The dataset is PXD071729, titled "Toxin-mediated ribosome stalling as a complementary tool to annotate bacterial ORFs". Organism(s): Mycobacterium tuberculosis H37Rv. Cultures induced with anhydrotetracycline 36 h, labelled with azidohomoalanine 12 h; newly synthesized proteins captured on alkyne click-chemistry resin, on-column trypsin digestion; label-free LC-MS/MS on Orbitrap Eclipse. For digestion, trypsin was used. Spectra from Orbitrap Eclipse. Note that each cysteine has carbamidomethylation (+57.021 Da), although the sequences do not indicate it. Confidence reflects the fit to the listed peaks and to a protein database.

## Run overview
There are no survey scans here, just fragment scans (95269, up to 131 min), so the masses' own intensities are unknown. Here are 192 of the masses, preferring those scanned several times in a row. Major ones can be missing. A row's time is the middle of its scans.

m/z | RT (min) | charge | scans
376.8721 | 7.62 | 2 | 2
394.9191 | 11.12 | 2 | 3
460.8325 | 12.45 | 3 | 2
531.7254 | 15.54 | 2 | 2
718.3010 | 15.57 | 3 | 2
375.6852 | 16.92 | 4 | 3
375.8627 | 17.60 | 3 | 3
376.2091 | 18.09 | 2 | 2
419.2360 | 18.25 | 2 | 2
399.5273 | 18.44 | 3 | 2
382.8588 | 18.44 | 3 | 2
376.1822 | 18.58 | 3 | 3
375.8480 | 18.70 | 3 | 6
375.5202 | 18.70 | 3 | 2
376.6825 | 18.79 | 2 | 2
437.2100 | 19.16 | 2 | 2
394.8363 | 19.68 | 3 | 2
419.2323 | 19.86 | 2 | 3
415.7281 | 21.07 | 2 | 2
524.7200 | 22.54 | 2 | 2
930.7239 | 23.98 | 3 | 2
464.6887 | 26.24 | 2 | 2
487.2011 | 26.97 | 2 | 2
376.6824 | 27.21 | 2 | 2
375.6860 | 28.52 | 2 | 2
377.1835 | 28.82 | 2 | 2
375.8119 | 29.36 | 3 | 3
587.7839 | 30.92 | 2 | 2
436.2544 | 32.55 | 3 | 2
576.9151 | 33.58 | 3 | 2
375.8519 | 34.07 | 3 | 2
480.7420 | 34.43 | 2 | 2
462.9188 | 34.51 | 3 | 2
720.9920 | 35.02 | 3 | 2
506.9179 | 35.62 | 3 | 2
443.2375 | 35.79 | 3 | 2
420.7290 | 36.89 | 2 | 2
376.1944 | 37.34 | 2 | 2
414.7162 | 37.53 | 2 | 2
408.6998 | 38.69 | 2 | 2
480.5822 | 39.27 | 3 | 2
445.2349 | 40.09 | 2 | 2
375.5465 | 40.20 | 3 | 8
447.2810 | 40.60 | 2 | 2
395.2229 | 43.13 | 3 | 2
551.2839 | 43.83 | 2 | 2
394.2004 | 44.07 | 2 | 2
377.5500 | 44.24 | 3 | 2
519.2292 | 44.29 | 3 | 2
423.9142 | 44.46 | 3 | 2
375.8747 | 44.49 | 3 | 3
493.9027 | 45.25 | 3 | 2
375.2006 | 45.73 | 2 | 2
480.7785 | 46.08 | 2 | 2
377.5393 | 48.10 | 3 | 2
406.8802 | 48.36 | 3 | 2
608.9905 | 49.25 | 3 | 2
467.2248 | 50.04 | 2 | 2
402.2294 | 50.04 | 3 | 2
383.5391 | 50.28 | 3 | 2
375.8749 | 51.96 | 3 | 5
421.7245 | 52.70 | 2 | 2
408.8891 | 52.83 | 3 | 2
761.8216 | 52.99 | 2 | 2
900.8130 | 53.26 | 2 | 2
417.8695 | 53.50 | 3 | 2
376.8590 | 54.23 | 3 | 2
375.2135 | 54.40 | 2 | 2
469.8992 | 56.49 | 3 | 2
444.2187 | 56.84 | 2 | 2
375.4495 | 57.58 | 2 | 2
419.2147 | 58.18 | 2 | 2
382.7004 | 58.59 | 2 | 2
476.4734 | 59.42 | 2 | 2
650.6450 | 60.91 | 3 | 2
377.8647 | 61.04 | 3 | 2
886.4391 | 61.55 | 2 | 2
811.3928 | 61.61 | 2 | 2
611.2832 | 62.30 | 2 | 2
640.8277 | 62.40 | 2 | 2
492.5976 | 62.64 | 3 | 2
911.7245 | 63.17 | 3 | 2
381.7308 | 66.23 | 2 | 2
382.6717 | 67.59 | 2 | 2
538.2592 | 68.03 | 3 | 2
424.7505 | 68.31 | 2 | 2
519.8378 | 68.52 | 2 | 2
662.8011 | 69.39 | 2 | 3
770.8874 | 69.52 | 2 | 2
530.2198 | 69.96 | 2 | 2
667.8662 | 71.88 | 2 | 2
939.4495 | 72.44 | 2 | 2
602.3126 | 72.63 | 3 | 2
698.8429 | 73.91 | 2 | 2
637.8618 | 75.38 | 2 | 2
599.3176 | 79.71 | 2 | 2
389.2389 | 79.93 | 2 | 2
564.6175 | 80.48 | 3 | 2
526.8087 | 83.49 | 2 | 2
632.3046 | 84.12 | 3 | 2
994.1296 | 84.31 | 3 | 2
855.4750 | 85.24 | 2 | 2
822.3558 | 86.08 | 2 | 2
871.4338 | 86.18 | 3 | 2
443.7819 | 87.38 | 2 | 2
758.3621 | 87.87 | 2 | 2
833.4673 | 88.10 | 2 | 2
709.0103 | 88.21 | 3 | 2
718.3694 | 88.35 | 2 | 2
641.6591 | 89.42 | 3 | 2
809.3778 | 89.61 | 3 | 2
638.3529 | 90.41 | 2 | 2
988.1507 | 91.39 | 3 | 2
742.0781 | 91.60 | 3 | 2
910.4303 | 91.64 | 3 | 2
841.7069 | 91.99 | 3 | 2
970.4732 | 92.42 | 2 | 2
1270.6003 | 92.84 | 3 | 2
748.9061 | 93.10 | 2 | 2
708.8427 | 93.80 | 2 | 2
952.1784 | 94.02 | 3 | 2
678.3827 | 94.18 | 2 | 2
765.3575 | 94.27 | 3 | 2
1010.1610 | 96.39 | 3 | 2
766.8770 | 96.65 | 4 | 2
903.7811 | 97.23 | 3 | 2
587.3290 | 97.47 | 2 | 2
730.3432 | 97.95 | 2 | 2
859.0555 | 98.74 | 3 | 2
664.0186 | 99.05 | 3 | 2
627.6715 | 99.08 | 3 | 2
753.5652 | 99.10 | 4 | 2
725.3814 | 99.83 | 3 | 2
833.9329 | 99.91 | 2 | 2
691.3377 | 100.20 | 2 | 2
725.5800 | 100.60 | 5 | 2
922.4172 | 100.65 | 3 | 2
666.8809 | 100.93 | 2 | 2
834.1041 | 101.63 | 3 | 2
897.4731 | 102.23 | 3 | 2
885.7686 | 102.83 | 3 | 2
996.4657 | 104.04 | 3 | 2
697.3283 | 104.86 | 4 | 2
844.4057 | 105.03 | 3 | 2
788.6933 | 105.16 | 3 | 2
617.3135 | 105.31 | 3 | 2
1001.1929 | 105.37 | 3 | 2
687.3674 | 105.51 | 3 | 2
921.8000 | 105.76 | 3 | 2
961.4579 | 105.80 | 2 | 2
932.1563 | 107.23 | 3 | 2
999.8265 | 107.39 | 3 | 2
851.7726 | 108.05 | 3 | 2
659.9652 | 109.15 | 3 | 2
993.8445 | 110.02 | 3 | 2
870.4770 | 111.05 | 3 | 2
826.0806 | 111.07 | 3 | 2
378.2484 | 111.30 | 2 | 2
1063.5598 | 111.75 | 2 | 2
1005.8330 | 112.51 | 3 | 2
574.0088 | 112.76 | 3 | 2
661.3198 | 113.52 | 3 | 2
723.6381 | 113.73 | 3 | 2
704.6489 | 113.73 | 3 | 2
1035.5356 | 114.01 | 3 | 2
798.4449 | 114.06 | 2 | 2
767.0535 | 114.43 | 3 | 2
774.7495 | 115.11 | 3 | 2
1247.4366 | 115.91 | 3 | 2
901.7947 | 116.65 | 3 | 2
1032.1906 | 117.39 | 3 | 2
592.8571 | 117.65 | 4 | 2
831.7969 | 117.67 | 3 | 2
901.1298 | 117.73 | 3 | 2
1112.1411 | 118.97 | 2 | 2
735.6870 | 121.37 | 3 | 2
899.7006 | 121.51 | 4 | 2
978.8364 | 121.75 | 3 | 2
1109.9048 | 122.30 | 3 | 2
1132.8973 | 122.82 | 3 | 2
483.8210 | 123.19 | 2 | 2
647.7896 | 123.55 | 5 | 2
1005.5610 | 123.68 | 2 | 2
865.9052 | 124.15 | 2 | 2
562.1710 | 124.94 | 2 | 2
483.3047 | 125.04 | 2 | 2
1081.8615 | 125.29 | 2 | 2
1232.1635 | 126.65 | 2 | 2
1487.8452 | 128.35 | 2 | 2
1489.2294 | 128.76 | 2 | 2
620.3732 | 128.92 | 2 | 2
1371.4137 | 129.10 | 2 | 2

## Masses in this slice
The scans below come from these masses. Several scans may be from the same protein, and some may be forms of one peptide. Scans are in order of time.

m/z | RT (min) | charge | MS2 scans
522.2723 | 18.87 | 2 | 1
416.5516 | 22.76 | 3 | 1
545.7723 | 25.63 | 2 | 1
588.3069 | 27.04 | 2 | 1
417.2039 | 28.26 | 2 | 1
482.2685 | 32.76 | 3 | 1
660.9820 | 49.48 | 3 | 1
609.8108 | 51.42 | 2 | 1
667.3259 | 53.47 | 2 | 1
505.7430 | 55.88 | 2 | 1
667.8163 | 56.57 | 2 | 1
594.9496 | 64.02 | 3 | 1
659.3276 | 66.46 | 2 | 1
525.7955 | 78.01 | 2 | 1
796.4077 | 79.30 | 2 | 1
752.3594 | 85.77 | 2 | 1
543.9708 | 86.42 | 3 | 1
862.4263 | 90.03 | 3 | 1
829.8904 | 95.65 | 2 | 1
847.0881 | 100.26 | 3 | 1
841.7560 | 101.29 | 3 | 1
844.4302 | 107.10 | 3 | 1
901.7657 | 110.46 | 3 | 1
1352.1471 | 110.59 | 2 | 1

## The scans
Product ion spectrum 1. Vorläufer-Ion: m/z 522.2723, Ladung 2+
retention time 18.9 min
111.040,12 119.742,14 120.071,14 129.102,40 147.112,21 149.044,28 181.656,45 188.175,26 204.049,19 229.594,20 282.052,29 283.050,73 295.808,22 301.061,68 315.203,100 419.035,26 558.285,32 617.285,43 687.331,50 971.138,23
Best match: IDKEGADPAK (prob. 90%)
Protein: Translation initiation factor IF-2 (infB, P9WKK1)
Fragment assignments: [(129.102, "y_1-H2O"), (147.112, "y_1"), (315.203, "y_3"), (558.285, "y_6"), (687.331, "y_7")]

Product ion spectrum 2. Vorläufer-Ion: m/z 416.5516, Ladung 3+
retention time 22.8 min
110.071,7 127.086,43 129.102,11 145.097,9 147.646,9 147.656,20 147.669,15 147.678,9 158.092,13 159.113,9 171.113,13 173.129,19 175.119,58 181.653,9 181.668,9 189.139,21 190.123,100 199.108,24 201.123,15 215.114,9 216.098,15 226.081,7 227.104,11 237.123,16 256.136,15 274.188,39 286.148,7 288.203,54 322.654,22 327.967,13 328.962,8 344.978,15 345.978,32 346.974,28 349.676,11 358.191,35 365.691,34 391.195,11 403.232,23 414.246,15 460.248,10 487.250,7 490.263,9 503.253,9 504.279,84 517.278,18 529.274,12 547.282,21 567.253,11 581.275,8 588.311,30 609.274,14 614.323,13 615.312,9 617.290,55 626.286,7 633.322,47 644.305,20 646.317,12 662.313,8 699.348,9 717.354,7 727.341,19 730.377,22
Best match: REKDDVTEVR via the M+1 peak (prob. 99%)
Protein: Translation initiation factor IF-2 (infB, P9WKK1)
Fragment assignments: [(158.092, "y_1-NH3"), (175.119, "y_1"), (256.136, "b_4-H2O^2"), (274.188, "y_2"), (286.148, "b_2"), (322.654, "b_5^2"), (403.232, "y_3"), (414.246, "b_3"), (487.250, "y_4-NH3"), (504.279, "y_4"), (529.274, "b_4"), (626.286, "b_5-H2O"), (644.305, "b_5")]

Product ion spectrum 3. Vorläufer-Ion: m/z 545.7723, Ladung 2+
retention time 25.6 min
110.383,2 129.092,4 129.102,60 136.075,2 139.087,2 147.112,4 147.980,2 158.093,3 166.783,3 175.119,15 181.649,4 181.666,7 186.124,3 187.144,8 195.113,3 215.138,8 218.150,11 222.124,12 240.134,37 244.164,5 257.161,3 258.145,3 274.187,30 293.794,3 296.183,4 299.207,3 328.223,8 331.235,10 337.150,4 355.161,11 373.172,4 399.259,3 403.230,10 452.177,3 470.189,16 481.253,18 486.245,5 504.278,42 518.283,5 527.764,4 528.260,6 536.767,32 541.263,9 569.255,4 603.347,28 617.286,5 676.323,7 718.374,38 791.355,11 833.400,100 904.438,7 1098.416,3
Best match: EKDDVTEVR (prob. 99%)
Protein: Translation initiation factor IF-2 (infB, P9WKK1)
Fragment assignments: [(158.093, "y_1-NH3"), (175.119, "y_1"), (240.134, "b_2-H2O"), (257.161, "y_2-NH3"), (258.145, "b_2"), (274.187, "y_2"), (355.161, "b_3-H2O"), (373.172, "b_3"), (403.230, "y_3"), (470.189, "b_4-H2O"), (481.253, "y_8^2"), (504.278, "y_4"), (536.767, "p-H2O^2"), (569.255, "b_5-H2O"), (603.347, "y_5"), (718.374, "y_6"), (833.400, "y_7")]

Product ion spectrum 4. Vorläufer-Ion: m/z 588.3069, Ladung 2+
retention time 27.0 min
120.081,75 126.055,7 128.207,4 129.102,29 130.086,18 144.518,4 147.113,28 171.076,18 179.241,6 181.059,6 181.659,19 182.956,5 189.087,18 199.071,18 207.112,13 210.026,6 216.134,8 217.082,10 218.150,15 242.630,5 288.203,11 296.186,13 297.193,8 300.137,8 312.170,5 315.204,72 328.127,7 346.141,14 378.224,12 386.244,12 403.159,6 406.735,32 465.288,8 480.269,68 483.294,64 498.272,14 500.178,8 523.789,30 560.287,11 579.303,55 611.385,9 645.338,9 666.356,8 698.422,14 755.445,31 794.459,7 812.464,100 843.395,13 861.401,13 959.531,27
Best match: ESFGGSKPAPAK (prob. 99%)
Protein: Translation initiation factor IF-2 (infB, P9WKK1)
Fragment assignments: [(120.081, "immonium F"), (129.102, "y_1-H2O"), (130.086, "y_1-NH3"), (147.113, "y_1"), (189.087, "a_2"), (199.071, "b_2-H2O"), (216.134, "int(SK)"), (217.082, "b_2"), (218.150, "y_2"), (297.193, "y_3-H2O"), (315.204, "y_3"), (346.141, "b_3-H2O"), (378.224, "y_8^2"), (386.244, "y_4"), (403.159, "b_4-H2O"), (406.735, "y_9^2"), (480.269, "y_10^2"), (483.294, "y_5"), (523.789, "y_11^2"), (579.303, "p-H2O^2"), (611.385, "y_6"), (698.422, "y_7"), (755.445, "y_8"), (794.459, "y_9-H2O"), (812.464, "y_9"), (843.395, "b_9-H2O"), (959.531, "y_10")]

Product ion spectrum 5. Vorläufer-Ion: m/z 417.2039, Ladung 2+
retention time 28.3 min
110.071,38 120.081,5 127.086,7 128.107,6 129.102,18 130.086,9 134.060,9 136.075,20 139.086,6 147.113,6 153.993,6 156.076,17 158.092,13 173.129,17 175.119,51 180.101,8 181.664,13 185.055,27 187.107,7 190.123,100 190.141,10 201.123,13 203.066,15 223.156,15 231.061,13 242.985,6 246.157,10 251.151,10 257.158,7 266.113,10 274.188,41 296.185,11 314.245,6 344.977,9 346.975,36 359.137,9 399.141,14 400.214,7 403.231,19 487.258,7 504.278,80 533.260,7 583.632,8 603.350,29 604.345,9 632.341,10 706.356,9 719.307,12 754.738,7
Against scan 3, this peptide measures about 257.14 Da lighter. The peaks in common include scan 3's y_1, y_2, y_3, y_4 and y_5.
Best match: DDVTEVR (prob. 99%)
Protein: Translation initiation factor IF-2 (infB, P9WKK1)
Fragment assignments: [(158.092, "y_1-NH3"), (175.119, "y_1"), (203.066, "a_2"), (231.061, "b_2"), (257.158, "y_2-NH3"), (274.188, "y_2"), (403.231, "y_3"), (487.258, "y_4-NH3"), (504.278, "y_4"), (603.350, "y_5")]

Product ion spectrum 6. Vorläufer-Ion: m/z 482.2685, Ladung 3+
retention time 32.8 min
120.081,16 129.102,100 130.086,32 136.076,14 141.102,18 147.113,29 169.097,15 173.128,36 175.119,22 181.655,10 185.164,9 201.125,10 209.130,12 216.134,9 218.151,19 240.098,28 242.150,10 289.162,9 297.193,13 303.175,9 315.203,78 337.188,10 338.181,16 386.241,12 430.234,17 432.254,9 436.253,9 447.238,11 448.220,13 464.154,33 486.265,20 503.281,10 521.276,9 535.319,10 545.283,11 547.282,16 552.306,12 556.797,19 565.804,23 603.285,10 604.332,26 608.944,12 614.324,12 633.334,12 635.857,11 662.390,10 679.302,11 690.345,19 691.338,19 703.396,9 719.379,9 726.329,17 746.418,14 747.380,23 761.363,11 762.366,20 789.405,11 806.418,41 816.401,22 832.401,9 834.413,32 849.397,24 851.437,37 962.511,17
Against scan 4, the neutral mass is about 269.18 Da heavier. Recurring here: scan 4's y_1, y_2, y_3 and y_4. Moved by the same mass: that scan's b_2 to 486.265 (b_4 here).
Best match: LRESFGGSKPAPAK (prob. 99%)
Protein: Translation initiation factor IF-2 (infB, P9WKK1)
Fragment assignments: [(120.081, "immonium F"), (129.102, "y_1-H2O"), (130.086, "y_1-NH3"), (147.113, "y_1"), (201.125, "y_2-NH3"), (218.151, "y_2"), (242.150, "y_5^2"), (297.193, "y_3-H2O"), (315.203, "y_3"), (337.188, "int(PAPA)"), (386.241, "y_4"), (486.265, "b_4"), (521.276, "b_10-H2O^2"), (556.797, "b_11-H2O^2"), (565.804, "b_11^2"), (614.324, "b_12^2"), (633.334, "b_5"), (747.380, "b_7"), (806.418, "a_8"), (816.401, "b_8-H2O"), (834.413, "b_8"), (962.511, "b_9")]

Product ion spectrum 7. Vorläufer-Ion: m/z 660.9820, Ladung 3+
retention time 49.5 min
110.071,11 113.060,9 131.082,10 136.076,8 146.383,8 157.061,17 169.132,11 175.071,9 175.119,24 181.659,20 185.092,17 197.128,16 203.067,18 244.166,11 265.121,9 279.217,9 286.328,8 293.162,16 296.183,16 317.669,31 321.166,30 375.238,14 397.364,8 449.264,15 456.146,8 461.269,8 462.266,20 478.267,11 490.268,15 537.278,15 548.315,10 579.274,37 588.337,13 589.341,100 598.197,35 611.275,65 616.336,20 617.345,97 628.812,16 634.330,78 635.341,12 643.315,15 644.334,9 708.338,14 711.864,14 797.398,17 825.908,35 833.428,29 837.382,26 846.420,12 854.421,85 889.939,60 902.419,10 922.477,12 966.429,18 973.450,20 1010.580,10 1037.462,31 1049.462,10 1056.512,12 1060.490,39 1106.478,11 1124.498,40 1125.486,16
Best match: SDAGGGNYRGGGVGAAPGTGFR (prob. 90%)
Protein: Translation initiation factor IF-2 (infB, P9WKK1)
Fragment assignments: [(136.076, "immonium Y"), (175.071, "a_2"), (175.119, "y_1"), (203.067, "b_2"), (317.669, "y_6^2"), (537.278, "y_5"), (634.330, "y_6"), (711.864, "y_15^2"), (797.398, "y_17^2"), (825.908, "y_18^2"), (833.428, "y_9"), (854.421, "y_19^2"), (889.939, "y_20^2")]
Probably mixed in: VPSAEEM(ox)ADSLR, charge 2, m/z 660.81; its peaks: b_2 197.128, y_3 375.238, y_6 708.338, y_7 837.382, y_9 1037.462, y_10 1124.498

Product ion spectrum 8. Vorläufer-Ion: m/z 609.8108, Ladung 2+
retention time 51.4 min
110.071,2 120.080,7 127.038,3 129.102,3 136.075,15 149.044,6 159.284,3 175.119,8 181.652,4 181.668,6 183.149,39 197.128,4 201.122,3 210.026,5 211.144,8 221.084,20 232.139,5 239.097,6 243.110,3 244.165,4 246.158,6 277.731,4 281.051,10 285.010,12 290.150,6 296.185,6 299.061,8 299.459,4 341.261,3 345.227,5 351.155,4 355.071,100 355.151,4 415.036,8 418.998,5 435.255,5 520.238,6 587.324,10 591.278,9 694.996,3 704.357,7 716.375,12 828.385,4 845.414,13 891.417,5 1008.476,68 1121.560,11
Best match: PIYEENQLGR (prob. 99%)
Protein: Translation initiation factor IF-2 (infB, P9WKK1)
Fragment assignments: [(136.075, "immonium Y"), (175.119, "y_1"), (183.149, "a_2"), (211.144, "b_2"), (232.139, "y_2"), (243.110, "int(NQ)"), (345.227, "y_3"), (587.324, "y_5"), (716.375, "y_6"), (828.385, "y_7-NH3"), (845.414, "y_7"), (1008.476, "y_8"), (1121.560, "y_9")]

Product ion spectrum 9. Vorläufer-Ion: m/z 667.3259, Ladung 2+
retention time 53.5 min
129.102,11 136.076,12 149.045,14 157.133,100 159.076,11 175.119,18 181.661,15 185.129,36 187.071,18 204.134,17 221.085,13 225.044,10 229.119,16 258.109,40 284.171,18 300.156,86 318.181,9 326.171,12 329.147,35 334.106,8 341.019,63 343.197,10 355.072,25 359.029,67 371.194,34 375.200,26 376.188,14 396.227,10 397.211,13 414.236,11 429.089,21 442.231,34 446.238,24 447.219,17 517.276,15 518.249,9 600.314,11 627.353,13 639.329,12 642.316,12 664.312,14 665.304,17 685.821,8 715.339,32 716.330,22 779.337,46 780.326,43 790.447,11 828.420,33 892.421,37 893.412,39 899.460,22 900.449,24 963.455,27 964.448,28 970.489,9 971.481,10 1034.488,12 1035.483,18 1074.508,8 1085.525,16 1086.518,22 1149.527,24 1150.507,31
Best match: ALDAAIDM(ox)AAGNGK (prob. 99%)
Protein: Translation initiation factor IF-2 (infB, P9WKK1)
Fragment assignments: [(129.102, "y_1-H2O"), (157.133, "a_2"), (185.129, "b_2"), (204.134, "y_2"), (258.109, "int(DAA)"), (300.156, "b_3"), (318.181, "y_3"), (334.106, "int(DM(ox)A)"), (343.197, "a_4"), (371.194, "b_4"), (375.200, "y_4"), (414.236, "a_5"), (442.231, "b_5"), (446.238, "y_5"), (517.276, "y_6"), (600.314, "y_7-CH4SO"), (664.312, "y_7"), (715.339, "y_8-CH4SO"), (779.337, "y_8"), (828.420, "y_9-CH4SO"), (892.421, "y_9"), (899.460, "y_10-CH4SO"), (963.455, "y_10"), (1034.488, "y_11"), (1085.525, "y_12-CH4SO"), (1149.527, "y_12")]

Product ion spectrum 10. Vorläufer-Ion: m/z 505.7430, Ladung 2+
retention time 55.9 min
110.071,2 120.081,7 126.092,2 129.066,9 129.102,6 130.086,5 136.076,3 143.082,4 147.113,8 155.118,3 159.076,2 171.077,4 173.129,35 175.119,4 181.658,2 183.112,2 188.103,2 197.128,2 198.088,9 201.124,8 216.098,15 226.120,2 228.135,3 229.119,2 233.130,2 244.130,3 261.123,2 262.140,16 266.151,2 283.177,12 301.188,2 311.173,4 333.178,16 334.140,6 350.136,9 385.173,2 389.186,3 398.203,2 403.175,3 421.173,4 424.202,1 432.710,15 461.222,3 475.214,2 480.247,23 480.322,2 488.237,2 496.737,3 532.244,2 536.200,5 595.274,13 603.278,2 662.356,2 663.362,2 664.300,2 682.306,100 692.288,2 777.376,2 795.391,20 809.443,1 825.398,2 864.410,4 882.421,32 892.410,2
Best match: GASLSDFADK (prob. 99%)
Protein: Translation initiation factor IF-2 (infB, P9WKK1)
Fragment assignments: [(120.081, "immonium F"), (129.066, "b_2"), (129.102, "y_1-H2O"), (130.086, "y_1-NH3"), (147.113, "y_1"), (159.076, "int(AS)"), (173.129, "int(SL-CO)"), (183.112, "int(SL-H2O)"), (188.103, "a_3"), (198.088, "b_3-H2O"), (201.124, "int(SL)"), (216.098, "b_3"), (244.130, "y_2-H2O"), (262.140, "y_2"), (311.173, "b_4-H2O"), (333.178, "y_3"), (334.140, "int(DFA)"), (350.136, "int(SDF)"), (398.203, "y_7^2"), (421.173, "int(SDFA)"), (432.710, "y_8-H2O^2"), (480.247, "y_4"), (496.737, "p-H2O^2"), (595.274, "y_5"), (664.300, "y_6-H2O"), (682.306, "y_6"), (777.376, "y_7-H2O"), (795.391, "y_7"), (864.410, "y_8-H2O"), (882.421, "y_8")]

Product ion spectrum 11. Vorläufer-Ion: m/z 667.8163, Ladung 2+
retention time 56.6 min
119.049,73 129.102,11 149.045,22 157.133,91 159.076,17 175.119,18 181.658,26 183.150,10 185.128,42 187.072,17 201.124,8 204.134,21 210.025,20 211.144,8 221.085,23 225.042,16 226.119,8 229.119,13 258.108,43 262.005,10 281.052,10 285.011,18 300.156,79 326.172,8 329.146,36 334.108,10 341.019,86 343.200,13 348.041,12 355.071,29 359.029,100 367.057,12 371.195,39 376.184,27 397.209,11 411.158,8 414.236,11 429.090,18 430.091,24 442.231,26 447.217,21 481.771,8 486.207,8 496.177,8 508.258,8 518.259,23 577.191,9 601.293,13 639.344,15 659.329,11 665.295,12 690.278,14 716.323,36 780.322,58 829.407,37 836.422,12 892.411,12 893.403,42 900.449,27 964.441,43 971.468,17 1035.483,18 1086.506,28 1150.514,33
Against scan 9, the neutral mass is about 0.98 Da heavier. Recurring here: scan 9's b_2, b_3, b_4, b_5 and y_2. Moved by the same mass: that scan's y_4 to 376.184, y_5 to 447.217, y_6 to 518.259, y_7 to 665.295, y_8 to 780.322.
Best match: ALDAAIDM(ox)AAGN(deam)GK (prob. 95%)
Protein: Translation initiation factor IF-2 (infB, P9WKK1)
Fragment assignments: [(129.102, "y_1-H2O"), (157.133, "a_2"), (185.128, "b_2"), (204.134, "y_2"), (258.108, "int(DAA)"), (300.156, "b_3"), (334.108, "int(DM(ox)A)"), (343.200, "a_4"), (371.195, "b_4"), (376.184, "y_4"), (414.236, "a_5"), (442.231, "b_5"), (447.217, "y_5"), (518.259, "y_6"), (601.293, "y_7-CH4SO"), (665.295, "y_7"), (716.323, "y_8-CH4SO"), (780.322, "y_8"), (829.407, "y_9-CH4SO"), (893.403, "y_9"), (900.449, "y_10-CH4SO"), (964.441, "y_10"), (1035.483, "y_11"), (1086.506, "y_12-CH4SO"), (1150.514, "y_12")]

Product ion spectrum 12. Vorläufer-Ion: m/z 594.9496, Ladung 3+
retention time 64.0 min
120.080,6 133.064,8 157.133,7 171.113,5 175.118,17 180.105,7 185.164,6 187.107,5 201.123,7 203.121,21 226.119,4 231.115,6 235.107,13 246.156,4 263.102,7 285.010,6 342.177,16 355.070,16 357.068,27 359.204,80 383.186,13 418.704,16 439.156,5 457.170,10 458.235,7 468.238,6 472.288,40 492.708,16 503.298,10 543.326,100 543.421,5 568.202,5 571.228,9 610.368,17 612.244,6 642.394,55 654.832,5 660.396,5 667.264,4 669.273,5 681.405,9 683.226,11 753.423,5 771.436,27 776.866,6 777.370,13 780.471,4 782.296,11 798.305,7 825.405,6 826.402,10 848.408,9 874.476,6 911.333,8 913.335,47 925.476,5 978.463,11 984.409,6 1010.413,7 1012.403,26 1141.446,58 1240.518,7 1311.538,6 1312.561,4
Best match: MVDEHGEDVEVALPSR (prob. 99%)
Protein: Translation initiation factor IF-2 (infB, P9WKK1)
Fragment assignments: [(171.113, "int(VA)"), (175.118, "y_1"), (180.105, "y_3^2"), (203.121, "a_2"), (231.115, "b_2"), (342.177, "y_3-NH3"), (359.204, "y_3"), (439.156, "int(DEHG)"), (457.170, "b_8^2"), (472.288, "y_4"), (543.326, "y_5"), (571.228, "b_10^2"), (612.244, "b_5"), (642.394, "y_6"), (654.832, "y_12^2"), (669.273, "b_6"), (753.423, "y_7-H2O"), (771.436, "y_7"), (776.866, "y_14^2"), (798.305, "b_7"), (826.402, "y_15^2"), (913.335, "b_8"), (984.409, "a_9"), (1012.403, "b_9"), (1141.446, "b_10"), (1240.518, "b_11")]

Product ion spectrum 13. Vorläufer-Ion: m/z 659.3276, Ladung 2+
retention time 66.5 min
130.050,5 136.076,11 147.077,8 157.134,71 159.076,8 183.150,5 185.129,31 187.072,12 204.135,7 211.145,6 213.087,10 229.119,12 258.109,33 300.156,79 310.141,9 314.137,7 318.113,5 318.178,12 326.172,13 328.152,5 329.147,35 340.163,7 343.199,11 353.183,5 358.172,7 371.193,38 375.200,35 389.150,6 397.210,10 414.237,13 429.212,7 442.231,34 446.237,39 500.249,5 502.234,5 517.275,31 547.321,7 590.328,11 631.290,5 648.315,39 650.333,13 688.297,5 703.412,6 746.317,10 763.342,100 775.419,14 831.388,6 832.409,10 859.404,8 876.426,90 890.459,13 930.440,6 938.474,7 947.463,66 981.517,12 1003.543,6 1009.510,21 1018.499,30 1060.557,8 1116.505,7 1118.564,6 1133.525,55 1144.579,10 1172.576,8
Against scan 9, the neutral mass is about 16.00 Da lighter. The peaks in common include that scan's b_3, b_4, b_5, y_2, y_3, y_4, y_5 and y_6. Shifted by that mass: that scan's y_7 to 648.315, y_8 to 763.342, y_9 to 876.426, y_10 to 947.463, y_11 to 1018.499.
Best match: ALDAAIDMAAGNGK (prob. 99%)
Protein: Translation initiation factor IF-2 (infB, P9WKK1)
Fragment assignments: [(157.134, "a_2"), (159.076, "int(DA-CO)"), (185.129, "b_2"), (187.072, "int(DA)"), (204.135, "y_2"), (229.119, "int(LD)"), (258.109, "int(DAA)"), (300.156, "b_3"), (318.113, "int(DMA)"), (318.178, "y_3"), (343.199, "a_4"), (353.183, "b_4-H2O"), (358.172, "y_4-NH3"), (371.193, "b_4"), (375.200, "y_4"), (389.150, "int(DMAA)"), (414.237, "a_5"), (429.212, "y_5-NH3"), (442.231, "b_5"), (446.237, "y_5"), (500.249, "y_6-NH3"), (517.275, "y_6"), (631.290, "y_7-NH3"), (648.315, "y_7"), (746.317, "y_8-NH3"), (763.342, "y_8"), (859.404, "y_9-NH3"), (876.426, "y_9"), (930.440, "y_10-NH3"), (947.463, "y_10"), (1018.499, "y_11"), (1116.505, "y_12-NH3"), (1133.525, "y_12")]
Probably mixed in: TPDIDEVGITTR, charge 2, m/z 658.84; its peaks: b_3 314.137, y_5 547.321, y_8 890.459, y_9 1003.543, y_10 1118.564

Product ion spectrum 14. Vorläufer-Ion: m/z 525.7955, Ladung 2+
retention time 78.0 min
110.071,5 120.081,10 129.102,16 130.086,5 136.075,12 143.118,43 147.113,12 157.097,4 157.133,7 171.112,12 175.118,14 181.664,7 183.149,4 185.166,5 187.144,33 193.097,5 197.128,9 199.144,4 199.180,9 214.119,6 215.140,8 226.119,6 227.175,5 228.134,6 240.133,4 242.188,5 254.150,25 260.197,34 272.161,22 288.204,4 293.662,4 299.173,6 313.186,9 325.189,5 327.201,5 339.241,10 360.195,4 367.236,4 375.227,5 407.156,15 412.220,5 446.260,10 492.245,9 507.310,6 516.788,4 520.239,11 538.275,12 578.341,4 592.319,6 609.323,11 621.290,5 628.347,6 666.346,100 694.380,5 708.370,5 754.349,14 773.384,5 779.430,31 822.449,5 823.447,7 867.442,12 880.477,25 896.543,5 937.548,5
Best match: GLTLGYADIK (prob. 99%)
Protein: Translation initiation factor IF-2 (infB, P9WKK1)
Fragment assignments: [(129.102, "y_1-H2O"), (130.086, "y_1-NH3"), (136.075, "immonium Y"), (143.118, "a_2"), (147.113, "y_1"), (171.112, "b_2"), (187.144, "int(LT-CO)"), (197.128, "int(LT-H2O)"), (215.140, "int(LT)"), (242.188, "y_2-H2O"), (254.150, "b_3-H2O"), (260.197, "y_2"), (272.161, "b_3"), (367.236, "b_4-H2O"), (375.227, "y_3"), (407.156, "int(GYAD)"), (446.260, "y_4"), (516.788, "p-H2O^2"), (609.323, "y_5"), (666.346, "y_6"), (773.384, "b_8-H2O"), (779.430, "y_7"), (880.477, "y_8")]

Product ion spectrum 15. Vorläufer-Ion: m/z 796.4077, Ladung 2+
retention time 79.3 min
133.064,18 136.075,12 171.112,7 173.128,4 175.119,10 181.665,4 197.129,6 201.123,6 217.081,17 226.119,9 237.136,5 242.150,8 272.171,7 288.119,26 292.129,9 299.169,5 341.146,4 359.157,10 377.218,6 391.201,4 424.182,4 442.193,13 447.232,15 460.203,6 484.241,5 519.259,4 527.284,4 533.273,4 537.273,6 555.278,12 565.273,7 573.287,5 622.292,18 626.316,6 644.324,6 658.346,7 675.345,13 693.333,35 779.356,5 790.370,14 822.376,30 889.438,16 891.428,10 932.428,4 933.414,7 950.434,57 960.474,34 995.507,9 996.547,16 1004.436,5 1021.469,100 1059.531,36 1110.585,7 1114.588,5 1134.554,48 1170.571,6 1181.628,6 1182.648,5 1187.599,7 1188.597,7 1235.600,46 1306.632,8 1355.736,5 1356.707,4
Best match: IGAYQVAVDLDGSQR (prob. 99%)
Protein: Translation initiation factor IF-2 (infB, P9WKK1)
Fragment assignments: [(136.075, "immonium Y"), (171.112, "b_2"), (175.119, "y_1"), (242.150, "b_3"), (292.129, "int(GAY)"), (299.169, "int(QVA)"), (391.201, "int(YQV)"), (447.232, "y_4"), (533.273, "b_5"), (675.345, "y_6"), (790.370, "y_7"), (889.438, "y_8"), (960.474, "y_9"), (1059.531, "y_10"), (1170.571, "y_11-NH3"), (1187.599, "y_11"), (1188.597, "y_11 13C")]

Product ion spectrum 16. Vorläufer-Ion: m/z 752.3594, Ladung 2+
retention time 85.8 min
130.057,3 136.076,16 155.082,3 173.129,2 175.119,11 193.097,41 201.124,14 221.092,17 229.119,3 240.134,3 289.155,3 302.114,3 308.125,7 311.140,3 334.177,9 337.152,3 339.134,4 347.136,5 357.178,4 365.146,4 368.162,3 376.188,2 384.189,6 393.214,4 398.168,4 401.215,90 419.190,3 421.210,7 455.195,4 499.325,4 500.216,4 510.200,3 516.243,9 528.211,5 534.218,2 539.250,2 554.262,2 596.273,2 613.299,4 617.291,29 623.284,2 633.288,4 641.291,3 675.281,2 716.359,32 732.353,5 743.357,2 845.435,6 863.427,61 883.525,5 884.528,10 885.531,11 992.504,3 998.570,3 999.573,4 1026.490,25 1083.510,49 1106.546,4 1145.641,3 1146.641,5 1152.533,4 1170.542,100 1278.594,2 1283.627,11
Best match: GYISGYFVTDPER (prob. 90%)
Protein: Chaperonin GroEL 2 (groEL2, P9WPE7)
Fragment assignments: [(136.076, "immonium Y"), (173.129, "int(IS-CO)"), (175.119, "y_1"), (193.097, "a_2"), (201.124, "int(IS)"), (221.092, "b_2"), (308.125, "int(SGY)"), (311.140, "int(YF)"), (334.177, "b_3"), (368.162, "int(GYF)"), (384.189, "y_3-NH3"), (393.214, "a_4"), (401.215, "y_3"), (421.210, "b_4"), (455.195, "int(SGYF)"), (516.243, "y_4"), (613.299, "a_6"), (617.291, "y_5"), (623.284, "b_6-H2O"), (641.291, "b_6"), (716.359, "y_6"), (743.357, "p-H2O^2"), (863.427, "y_7"), (1026.490, "y_8"), (1083.510, "y_9"), (1152.533, "y_10-H2O"), (1170.542, "y_10"), (1283.627, "y_11")]

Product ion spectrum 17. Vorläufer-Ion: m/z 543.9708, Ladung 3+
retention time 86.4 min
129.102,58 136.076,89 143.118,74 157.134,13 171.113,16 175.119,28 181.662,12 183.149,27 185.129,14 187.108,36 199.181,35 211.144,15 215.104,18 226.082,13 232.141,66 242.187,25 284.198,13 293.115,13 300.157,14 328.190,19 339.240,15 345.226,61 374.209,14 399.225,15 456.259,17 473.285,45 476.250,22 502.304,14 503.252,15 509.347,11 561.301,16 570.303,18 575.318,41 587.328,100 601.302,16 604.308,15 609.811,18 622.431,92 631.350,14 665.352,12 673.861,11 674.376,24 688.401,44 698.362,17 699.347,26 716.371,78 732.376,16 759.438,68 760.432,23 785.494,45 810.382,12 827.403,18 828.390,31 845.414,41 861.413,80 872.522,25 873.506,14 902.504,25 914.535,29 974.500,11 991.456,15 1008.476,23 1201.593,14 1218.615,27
Compared with scan 8, the neutral mass is about 411.28 Da heavier. Shared peaks include scan 8's y_1, y_2, y_3, y_5, y_6, y_7 and y_8. Moved by the same mass: scan 8's b_2 to 622.431 (b_6 here).
Best match: GLLKPIYEENQLGR (prob. 99%)
Protein: Translation initiation factor IF-2 (infB, P9WKK1)
Fragment assignments: [(136.076, "immonium Y"), (143.118, "a_2"), (171.113, "b_2"), (175.119, "y_1"), (183.149, "int(PI-CO)"), (211.144, "int(PI)"), (232.141, "y_2"), (242.187, "int(LK)"), (284.198, "b_3"), (293.115, "int(YE)"), (339.240, "int(LKP)"), (345.226, "y_3"), (374.209, "int(PIY)"), (456.259, "y_4-NH3"), (473.285, "y_4"), (502.304, "int(KPIY)"), (503.252, "int(PIYE)"), (509.347, "b_5"), (570.303, "y_5-NH3"), (587.328, "y_5"), (601.302, "y_10-NH3^2"), (609.811, "y_10^2"), (622.431, "b_6"), (665.352, "y_11-NH3^2"), (673.861, "y_11^2"), (698.362, "y_6-H2O"), (699.347, "y_6-NH3"), (716.371, "y_6"), (785.494, "b_7"), (827.403, "y_7-H2O"), (828.390, "y_7-NH3"), (845.414, "y_7"), (914.535, "b_8"), (991.456, "y_8-NH3"), (1008.476, "y_8"), (1201.593, "y_10-NH3"), (1218.615, "y_10")]
Probably mixed in: DVIALVETAR, charge 2, m/z 543.81; its peaks: b_2 215.104, b_3 328.190, b_4 399.225, y_4 476.250, y_5 575.318, y_6 688.401, y_7 759.438, y_8 872.522

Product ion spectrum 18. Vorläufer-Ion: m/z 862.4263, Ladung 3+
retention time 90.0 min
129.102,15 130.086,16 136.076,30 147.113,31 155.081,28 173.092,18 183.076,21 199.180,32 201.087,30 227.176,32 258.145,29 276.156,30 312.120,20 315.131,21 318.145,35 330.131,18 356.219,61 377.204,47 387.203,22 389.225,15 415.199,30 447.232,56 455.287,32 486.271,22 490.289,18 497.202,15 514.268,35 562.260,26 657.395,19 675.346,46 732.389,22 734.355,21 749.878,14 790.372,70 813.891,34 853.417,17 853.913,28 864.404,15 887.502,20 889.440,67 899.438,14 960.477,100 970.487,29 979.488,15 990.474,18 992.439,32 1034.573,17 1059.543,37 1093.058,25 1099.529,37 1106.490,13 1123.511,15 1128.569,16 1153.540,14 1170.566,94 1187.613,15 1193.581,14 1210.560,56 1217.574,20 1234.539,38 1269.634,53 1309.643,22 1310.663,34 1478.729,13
Compared with scan 15, this peptide measures about 993.46 Da heavier. Shared peaks include that scan's y_4, y_6, y_7, y_8, y_9, y_10 and y_11.
Best match: EAEAGGITQHIGAYQVAVDLDGSQR (prob. 99%)
Protein: Translation initiation factor IF-2 (infB, P9WKK1)
Fragment assignments: [(136.076, "immonium Y"), (173.092, "a_2"), (183.076, "b_2-H2O"), (201.087, "b_2"), (312.120, "b_3-H2O"), (315.131, "int(EAGG)"), (330.131, "b_3"), (447.232, "y_4"), (497.202, "b_6-H2O"), (562.260, "y_5"), (675.346, "y_6"), (790.372, "y_7"), (889.440, "y_8"), (960.477, "y_9"), (970.487, "y_18-H2O^2"), (979.488, "y_18^2"), (1059.543, "y_10"), (1093.058, "y_21^2"), (1128.569, "y_22^2"), (1187.613, "y_11"), (1478.729, "y_14")]
Probably mixed in: LLEVVAESDEHLLEK, charge 2, m/z 862.46; its peaks: y_1 147.113, b_2 227.176, y_2 276.156, b_3 356.219, b_4 455.287, y_9 1099.529, y_10 1170.566, y_11 1269.634

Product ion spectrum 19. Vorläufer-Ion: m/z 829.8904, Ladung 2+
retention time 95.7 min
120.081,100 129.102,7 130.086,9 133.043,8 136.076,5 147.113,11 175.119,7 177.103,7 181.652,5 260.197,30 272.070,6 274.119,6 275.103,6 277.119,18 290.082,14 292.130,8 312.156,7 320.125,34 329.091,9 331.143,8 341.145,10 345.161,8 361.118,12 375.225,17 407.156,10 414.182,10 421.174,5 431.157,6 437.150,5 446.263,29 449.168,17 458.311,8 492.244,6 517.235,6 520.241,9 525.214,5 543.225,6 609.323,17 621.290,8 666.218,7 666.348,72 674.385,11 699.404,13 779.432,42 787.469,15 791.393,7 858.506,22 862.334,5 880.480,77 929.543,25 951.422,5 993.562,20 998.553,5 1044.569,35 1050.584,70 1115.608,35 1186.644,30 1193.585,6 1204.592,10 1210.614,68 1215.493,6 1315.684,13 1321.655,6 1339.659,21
Relative to scan 14, this peptide measures about 608.19 Da heavier. Shared peaks include that scan's y_1, y_2, y_3, y_4, y_5, y_6, y_7 and y_8.
Best match: DGFECGLTLGYADIK (prob. 99%)
Protein: Translation initiation factor IF-2 (infB, P9WKK1)
Fragment assignments: [(120.081, "immonium F"), (129.102, "y_1-H2O"), (130.086, "y_1-NH3"), (133.043, "immonium C(cam)"), (136.076, "immonium Y"), (147.113, "y_1"), (260.197, "y_2"), (272.070, "int(EC-H2O)"), (277.119, "int(FE)"), (290.082, "int(EC)"), (292.130, "a_3"), (320.125, "b_3"), (331.143, "int(CGL)"), (375.225, "y_3"), (407.156, "int(GYAD)"), (421.174, "a_4"), (431.157, "b_4-H2O"), (437.150, "int(FEC)"), (446.263, "y_4"), (449.168, "b_4"), (609.323, "y_5"), (666.218, "b_6"), (666.348, "y_6"), (779.432, "y_7"), (862.334, "b_8-H2O"), (880.480, "y_8"), (993.562, "y_9"), (1050.584, "y_10"), (1193.585, "y_11-NH3"), (1210.614, "y_11"), (1321.655, "y_12-H2O"), (1339.659, "y_12")]
Probably mixed in: LACEAADAALTDLVAR, charge 2, m/z 830.42; its peaks: y_1 175.119, b_3 345.161, y_4 458.311, y_6 674.385, y_7 787.469, y_8 858.506, y_9 929.543, y_10 1044.569, y_11 1115.608, y_12 1186.644, y_13 1315.684

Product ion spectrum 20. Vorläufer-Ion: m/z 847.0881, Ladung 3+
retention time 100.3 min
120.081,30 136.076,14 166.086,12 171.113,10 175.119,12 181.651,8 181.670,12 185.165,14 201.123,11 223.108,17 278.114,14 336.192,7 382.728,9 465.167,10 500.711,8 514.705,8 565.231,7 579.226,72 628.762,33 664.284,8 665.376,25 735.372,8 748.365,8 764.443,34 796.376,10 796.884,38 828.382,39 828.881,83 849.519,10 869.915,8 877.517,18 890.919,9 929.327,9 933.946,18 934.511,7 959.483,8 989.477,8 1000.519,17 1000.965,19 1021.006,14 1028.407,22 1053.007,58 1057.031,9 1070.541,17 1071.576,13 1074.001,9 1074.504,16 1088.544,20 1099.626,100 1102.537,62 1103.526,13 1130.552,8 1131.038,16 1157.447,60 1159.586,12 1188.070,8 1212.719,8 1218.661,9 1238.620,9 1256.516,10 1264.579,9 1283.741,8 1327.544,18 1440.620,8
Best match: M(ox)VDEHGEDVEVALPSRPVQVIGF (prob. 95%)
Protein: Translation initiation factor IF-2 (infB, P9WKK1)
Fragment assignments: [(120.081, "immonium F"), (166.086, "y_1"), (171.113, "int(VA)"), (223.108, "y_2"), (336.192, "y_3"), (465.167, "b_8^2"), (514.705, "b_9^2"), (579.226, "b_10^2"), (628.762, "b_11^2"), (664.284, "b_12^2"), (665.376, "int(PSRPVQ)"), (890.919, "b_16^2"), (929.327, "b_8"), (1028.407, "b_9"), (1053.007, "b_19^2"), (1099.626, "y_10"), (1102.537, "b_20^2"), (1157.447, "b_10"), (1212.719, "y_11"), (1256.516, "b_11"), (1283.741, "y_12"), (1327.544, "b_12"), (1440.620, "b_13")]

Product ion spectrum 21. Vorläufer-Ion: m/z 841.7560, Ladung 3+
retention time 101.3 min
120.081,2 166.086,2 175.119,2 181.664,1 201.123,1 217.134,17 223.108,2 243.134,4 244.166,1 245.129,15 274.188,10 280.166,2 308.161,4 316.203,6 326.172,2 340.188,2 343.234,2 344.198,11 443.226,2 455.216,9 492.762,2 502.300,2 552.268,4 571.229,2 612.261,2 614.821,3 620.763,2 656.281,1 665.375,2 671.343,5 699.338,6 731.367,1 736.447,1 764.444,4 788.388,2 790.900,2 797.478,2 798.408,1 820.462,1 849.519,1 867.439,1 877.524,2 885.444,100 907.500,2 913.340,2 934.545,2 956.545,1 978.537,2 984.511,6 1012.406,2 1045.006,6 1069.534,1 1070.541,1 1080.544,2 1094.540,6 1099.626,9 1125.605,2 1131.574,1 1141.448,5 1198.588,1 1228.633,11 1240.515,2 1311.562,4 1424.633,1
Against scan 20, the neutral mass is about 16.00 Da lighter. Shared peaks include scan 20's y_1, y_2 and y_10. Shifted by that mass, divided by the ion's charge: scan 20's b_8 to 913.340, b_9 to 1012.406, b_10 to 1141.448, b_10^2 to 571.229, b_11 to 1240.515.
Best match: MVDEHGEDVEVALPSRPVQVIGF (prob. 90%)
Protein: Translation initiation factor IF-2 (infB, P9WKK1)
Fragment assignments: [(120.081, "immonium F"), (166.086, "y_1"), (223.108, "y_2"), (571.229, "b_10^2"), (620.763, "b_11^2"), (656.281, "b_12^2"), (913.340, "b_8"), (1012.406, "b_9"), (1045.006, "b_19^2"), (1094.540, "b_20^2"), (1099.626, "y_10"), (1141.448, "b_10"), (1240.515, "b_11"), (1311.562, "b_12"), (1424.633, "b_13")]

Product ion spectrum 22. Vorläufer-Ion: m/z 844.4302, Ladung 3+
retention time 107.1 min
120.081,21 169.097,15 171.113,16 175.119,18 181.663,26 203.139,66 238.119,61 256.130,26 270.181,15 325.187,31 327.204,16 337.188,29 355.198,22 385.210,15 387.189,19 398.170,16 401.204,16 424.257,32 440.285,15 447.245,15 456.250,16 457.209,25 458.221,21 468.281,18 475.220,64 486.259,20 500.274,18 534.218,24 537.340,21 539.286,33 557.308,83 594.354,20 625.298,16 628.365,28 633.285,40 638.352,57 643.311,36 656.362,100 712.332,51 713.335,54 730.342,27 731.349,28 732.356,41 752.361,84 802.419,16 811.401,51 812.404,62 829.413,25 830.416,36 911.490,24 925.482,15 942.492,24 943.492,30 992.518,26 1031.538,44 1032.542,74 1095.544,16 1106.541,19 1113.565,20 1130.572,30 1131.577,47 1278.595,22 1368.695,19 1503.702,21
Best match: PVQVIGFTSVPGAGDNFLVVDEDR (prob. 99%)
Protein: Translation initiation factor IF-2 (infB, P9WKK1)
Fragment assignments: [(120.081, "immonium F"), (175.119, "y_1"), (270.181, "int(VIG)"), (325.187, "b_3"), (327.204, "int(VQV)"), (385.210, "int(TSVP)"), (398.170, "int(PGAGD)"), (424.257, "b_4"), (440.285, "int(VQVI)"), (534.218, "y_4"), (537.340, "b_5"), (594.354, "b_6"), (633.285, "y_5"), (732.356, "y_6"), (752.361, "y_14^2"), (911.490, "b_9-H2O"), (992.518, "y_8"), (1095.544, "y_21-NH3^2"), (1106.541, "y_9"), (1278.595, "y_11"), (1503.702, "y_14")]

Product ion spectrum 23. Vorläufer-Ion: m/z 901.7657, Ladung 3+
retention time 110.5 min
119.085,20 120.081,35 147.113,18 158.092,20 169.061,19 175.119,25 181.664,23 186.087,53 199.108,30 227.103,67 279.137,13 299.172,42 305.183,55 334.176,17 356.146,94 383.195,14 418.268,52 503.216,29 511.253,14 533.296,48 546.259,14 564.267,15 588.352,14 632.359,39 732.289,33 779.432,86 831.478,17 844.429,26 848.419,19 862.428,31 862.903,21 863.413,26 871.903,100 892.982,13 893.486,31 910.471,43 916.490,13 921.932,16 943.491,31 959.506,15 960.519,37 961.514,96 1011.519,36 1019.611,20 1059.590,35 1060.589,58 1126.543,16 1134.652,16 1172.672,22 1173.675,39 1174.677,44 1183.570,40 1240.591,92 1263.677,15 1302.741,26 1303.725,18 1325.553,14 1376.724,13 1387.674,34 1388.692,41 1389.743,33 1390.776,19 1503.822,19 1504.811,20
Best match: GQLTEYGLVPEEFGGDTMFVDISAK (prob. 99%)
Protein: Translation initiation factor IF-2 (infB, P9WKK1)
Fragment assignments: [(120.081, "immonium F"), (147.113, "y_1"), (158.092, "a_2"), (169.061, "b_2-NH3"), (186.087, "b_2"), (199.108, "int(PE-CO)"), (227.103, "int(PE)"), (299.172, "b_3"), (305.183, "y_3"), (334.176, "int(YGL)"), (356.146, "int(PEE)"), (383.195, "b_4-NH3"), (418.268, "y_4"), (503.216, "int(PEEF)"), (511.253, "b_5-H2O"), (533.296, "y_5"), (632.359, "y_6"), (779.432, "y_7"), (844.429, "b_8-H2O"), (862.428, "b_8"), (862.903, "y_16-H2O^2"), (871.903, "y_16^2"), (910.471, "y_8"), (943.491, "b_9-H2O"), (1011.519, "y_9"), (1126.543, "y_10"), (1183.570, "y_11"), (1240.591, "y_12")]

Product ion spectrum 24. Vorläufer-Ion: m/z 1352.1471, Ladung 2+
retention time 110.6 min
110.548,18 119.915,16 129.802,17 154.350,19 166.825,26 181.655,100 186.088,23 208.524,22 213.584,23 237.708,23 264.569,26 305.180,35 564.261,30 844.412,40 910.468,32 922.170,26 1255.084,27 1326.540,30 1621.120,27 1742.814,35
Same neutral mass as scan 23, in a different charge state and at about the same time. Shared peaks include scan 23's b_2, y_3 and y_8.
Best match: GQLTEYGLVPEEFGGDTMFVDISAK (prob. 60%) / something unlisted (prob. 40%)
Protein: Translation initiation factor IF-2 (infB, P9WKK1), if the peptide is right
Fragment assignments: [(186.088, "b_2"), (305.180, "y_3"), (844.412, "b_8-H2O"), (910.468, "y_8"), (1742.814, "y_16")]

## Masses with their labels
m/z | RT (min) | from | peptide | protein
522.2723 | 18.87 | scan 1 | IDKEGADPAK | infB
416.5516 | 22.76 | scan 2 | REKDDVTEVR via the M+1 peak | infB
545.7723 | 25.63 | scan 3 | EKDDVTEVR | infB
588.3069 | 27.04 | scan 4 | ESFGGSKPAPAK | infB
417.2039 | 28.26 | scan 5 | DDVTEVR | infB
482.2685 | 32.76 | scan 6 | LRESFGGSKPAPAK | infB
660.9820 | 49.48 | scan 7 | SDAGGGNYRGGGVGAAPGTGFR | infB
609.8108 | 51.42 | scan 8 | PIYEENQLGR | infB
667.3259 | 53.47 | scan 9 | ALDAAIDM(ox)AAGNGK | infB
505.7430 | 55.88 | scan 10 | GASLSDFADK | infB
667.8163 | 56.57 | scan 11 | ALDAAIDM(ox)AAGN(deam)GK | infB
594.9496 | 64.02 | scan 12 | MVDEHGEDVEVALPSR | infB
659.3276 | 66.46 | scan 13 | ALDAAIDMAAGNGK | infB
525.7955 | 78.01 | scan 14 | GLTLGYADIK | infB
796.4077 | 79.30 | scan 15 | IGAYQVAVDLDGSQR | infB
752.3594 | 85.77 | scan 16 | GYISGYFVTDPER | groEL2
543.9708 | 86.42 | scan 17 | GLLKPIYEENQLGR | infB
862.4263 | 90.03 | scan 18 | EAEAGGITQHIGAYQVAVDLDGSQR | infB
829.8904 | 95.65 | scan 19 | DGFECGLTLGYADIK | infB
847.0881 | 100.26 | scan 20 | M(ox)VDEHGEDVEVALPSRPVQVIGF | infB
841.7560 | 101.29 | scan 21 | MVDEHGEDVEVALPSRPVQVIGF | infB
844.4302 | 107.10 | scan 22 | PVQVIGFTSVPGAGDNFLVVDEDR | infB
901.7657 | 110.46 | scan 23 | GQLTEYGLVPEEFGGDTMFVDISAK | infB
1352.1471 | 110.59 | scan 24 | GQLTEYGLVPEEFGGDTMFVDISAK (uncertain) | infB, if the peptide is right

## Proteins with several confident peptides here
- Scans 1, 2, 3, 4, 5, 6, 7, 8, 9, 10, 11, 12, 13, 14, 15, 17, 18, 19, 20, 21, 22 and 23: 19 peptides of Translation initiation factor IF-2 (infB, P9WKK1). These scans cover residues 48-61, 78-91, 225-246, 314-323, 425-449, 511-520, 523-547, 621-660, 796-809 and 860-884 of its 900 residues. Scan 24 may belong here too.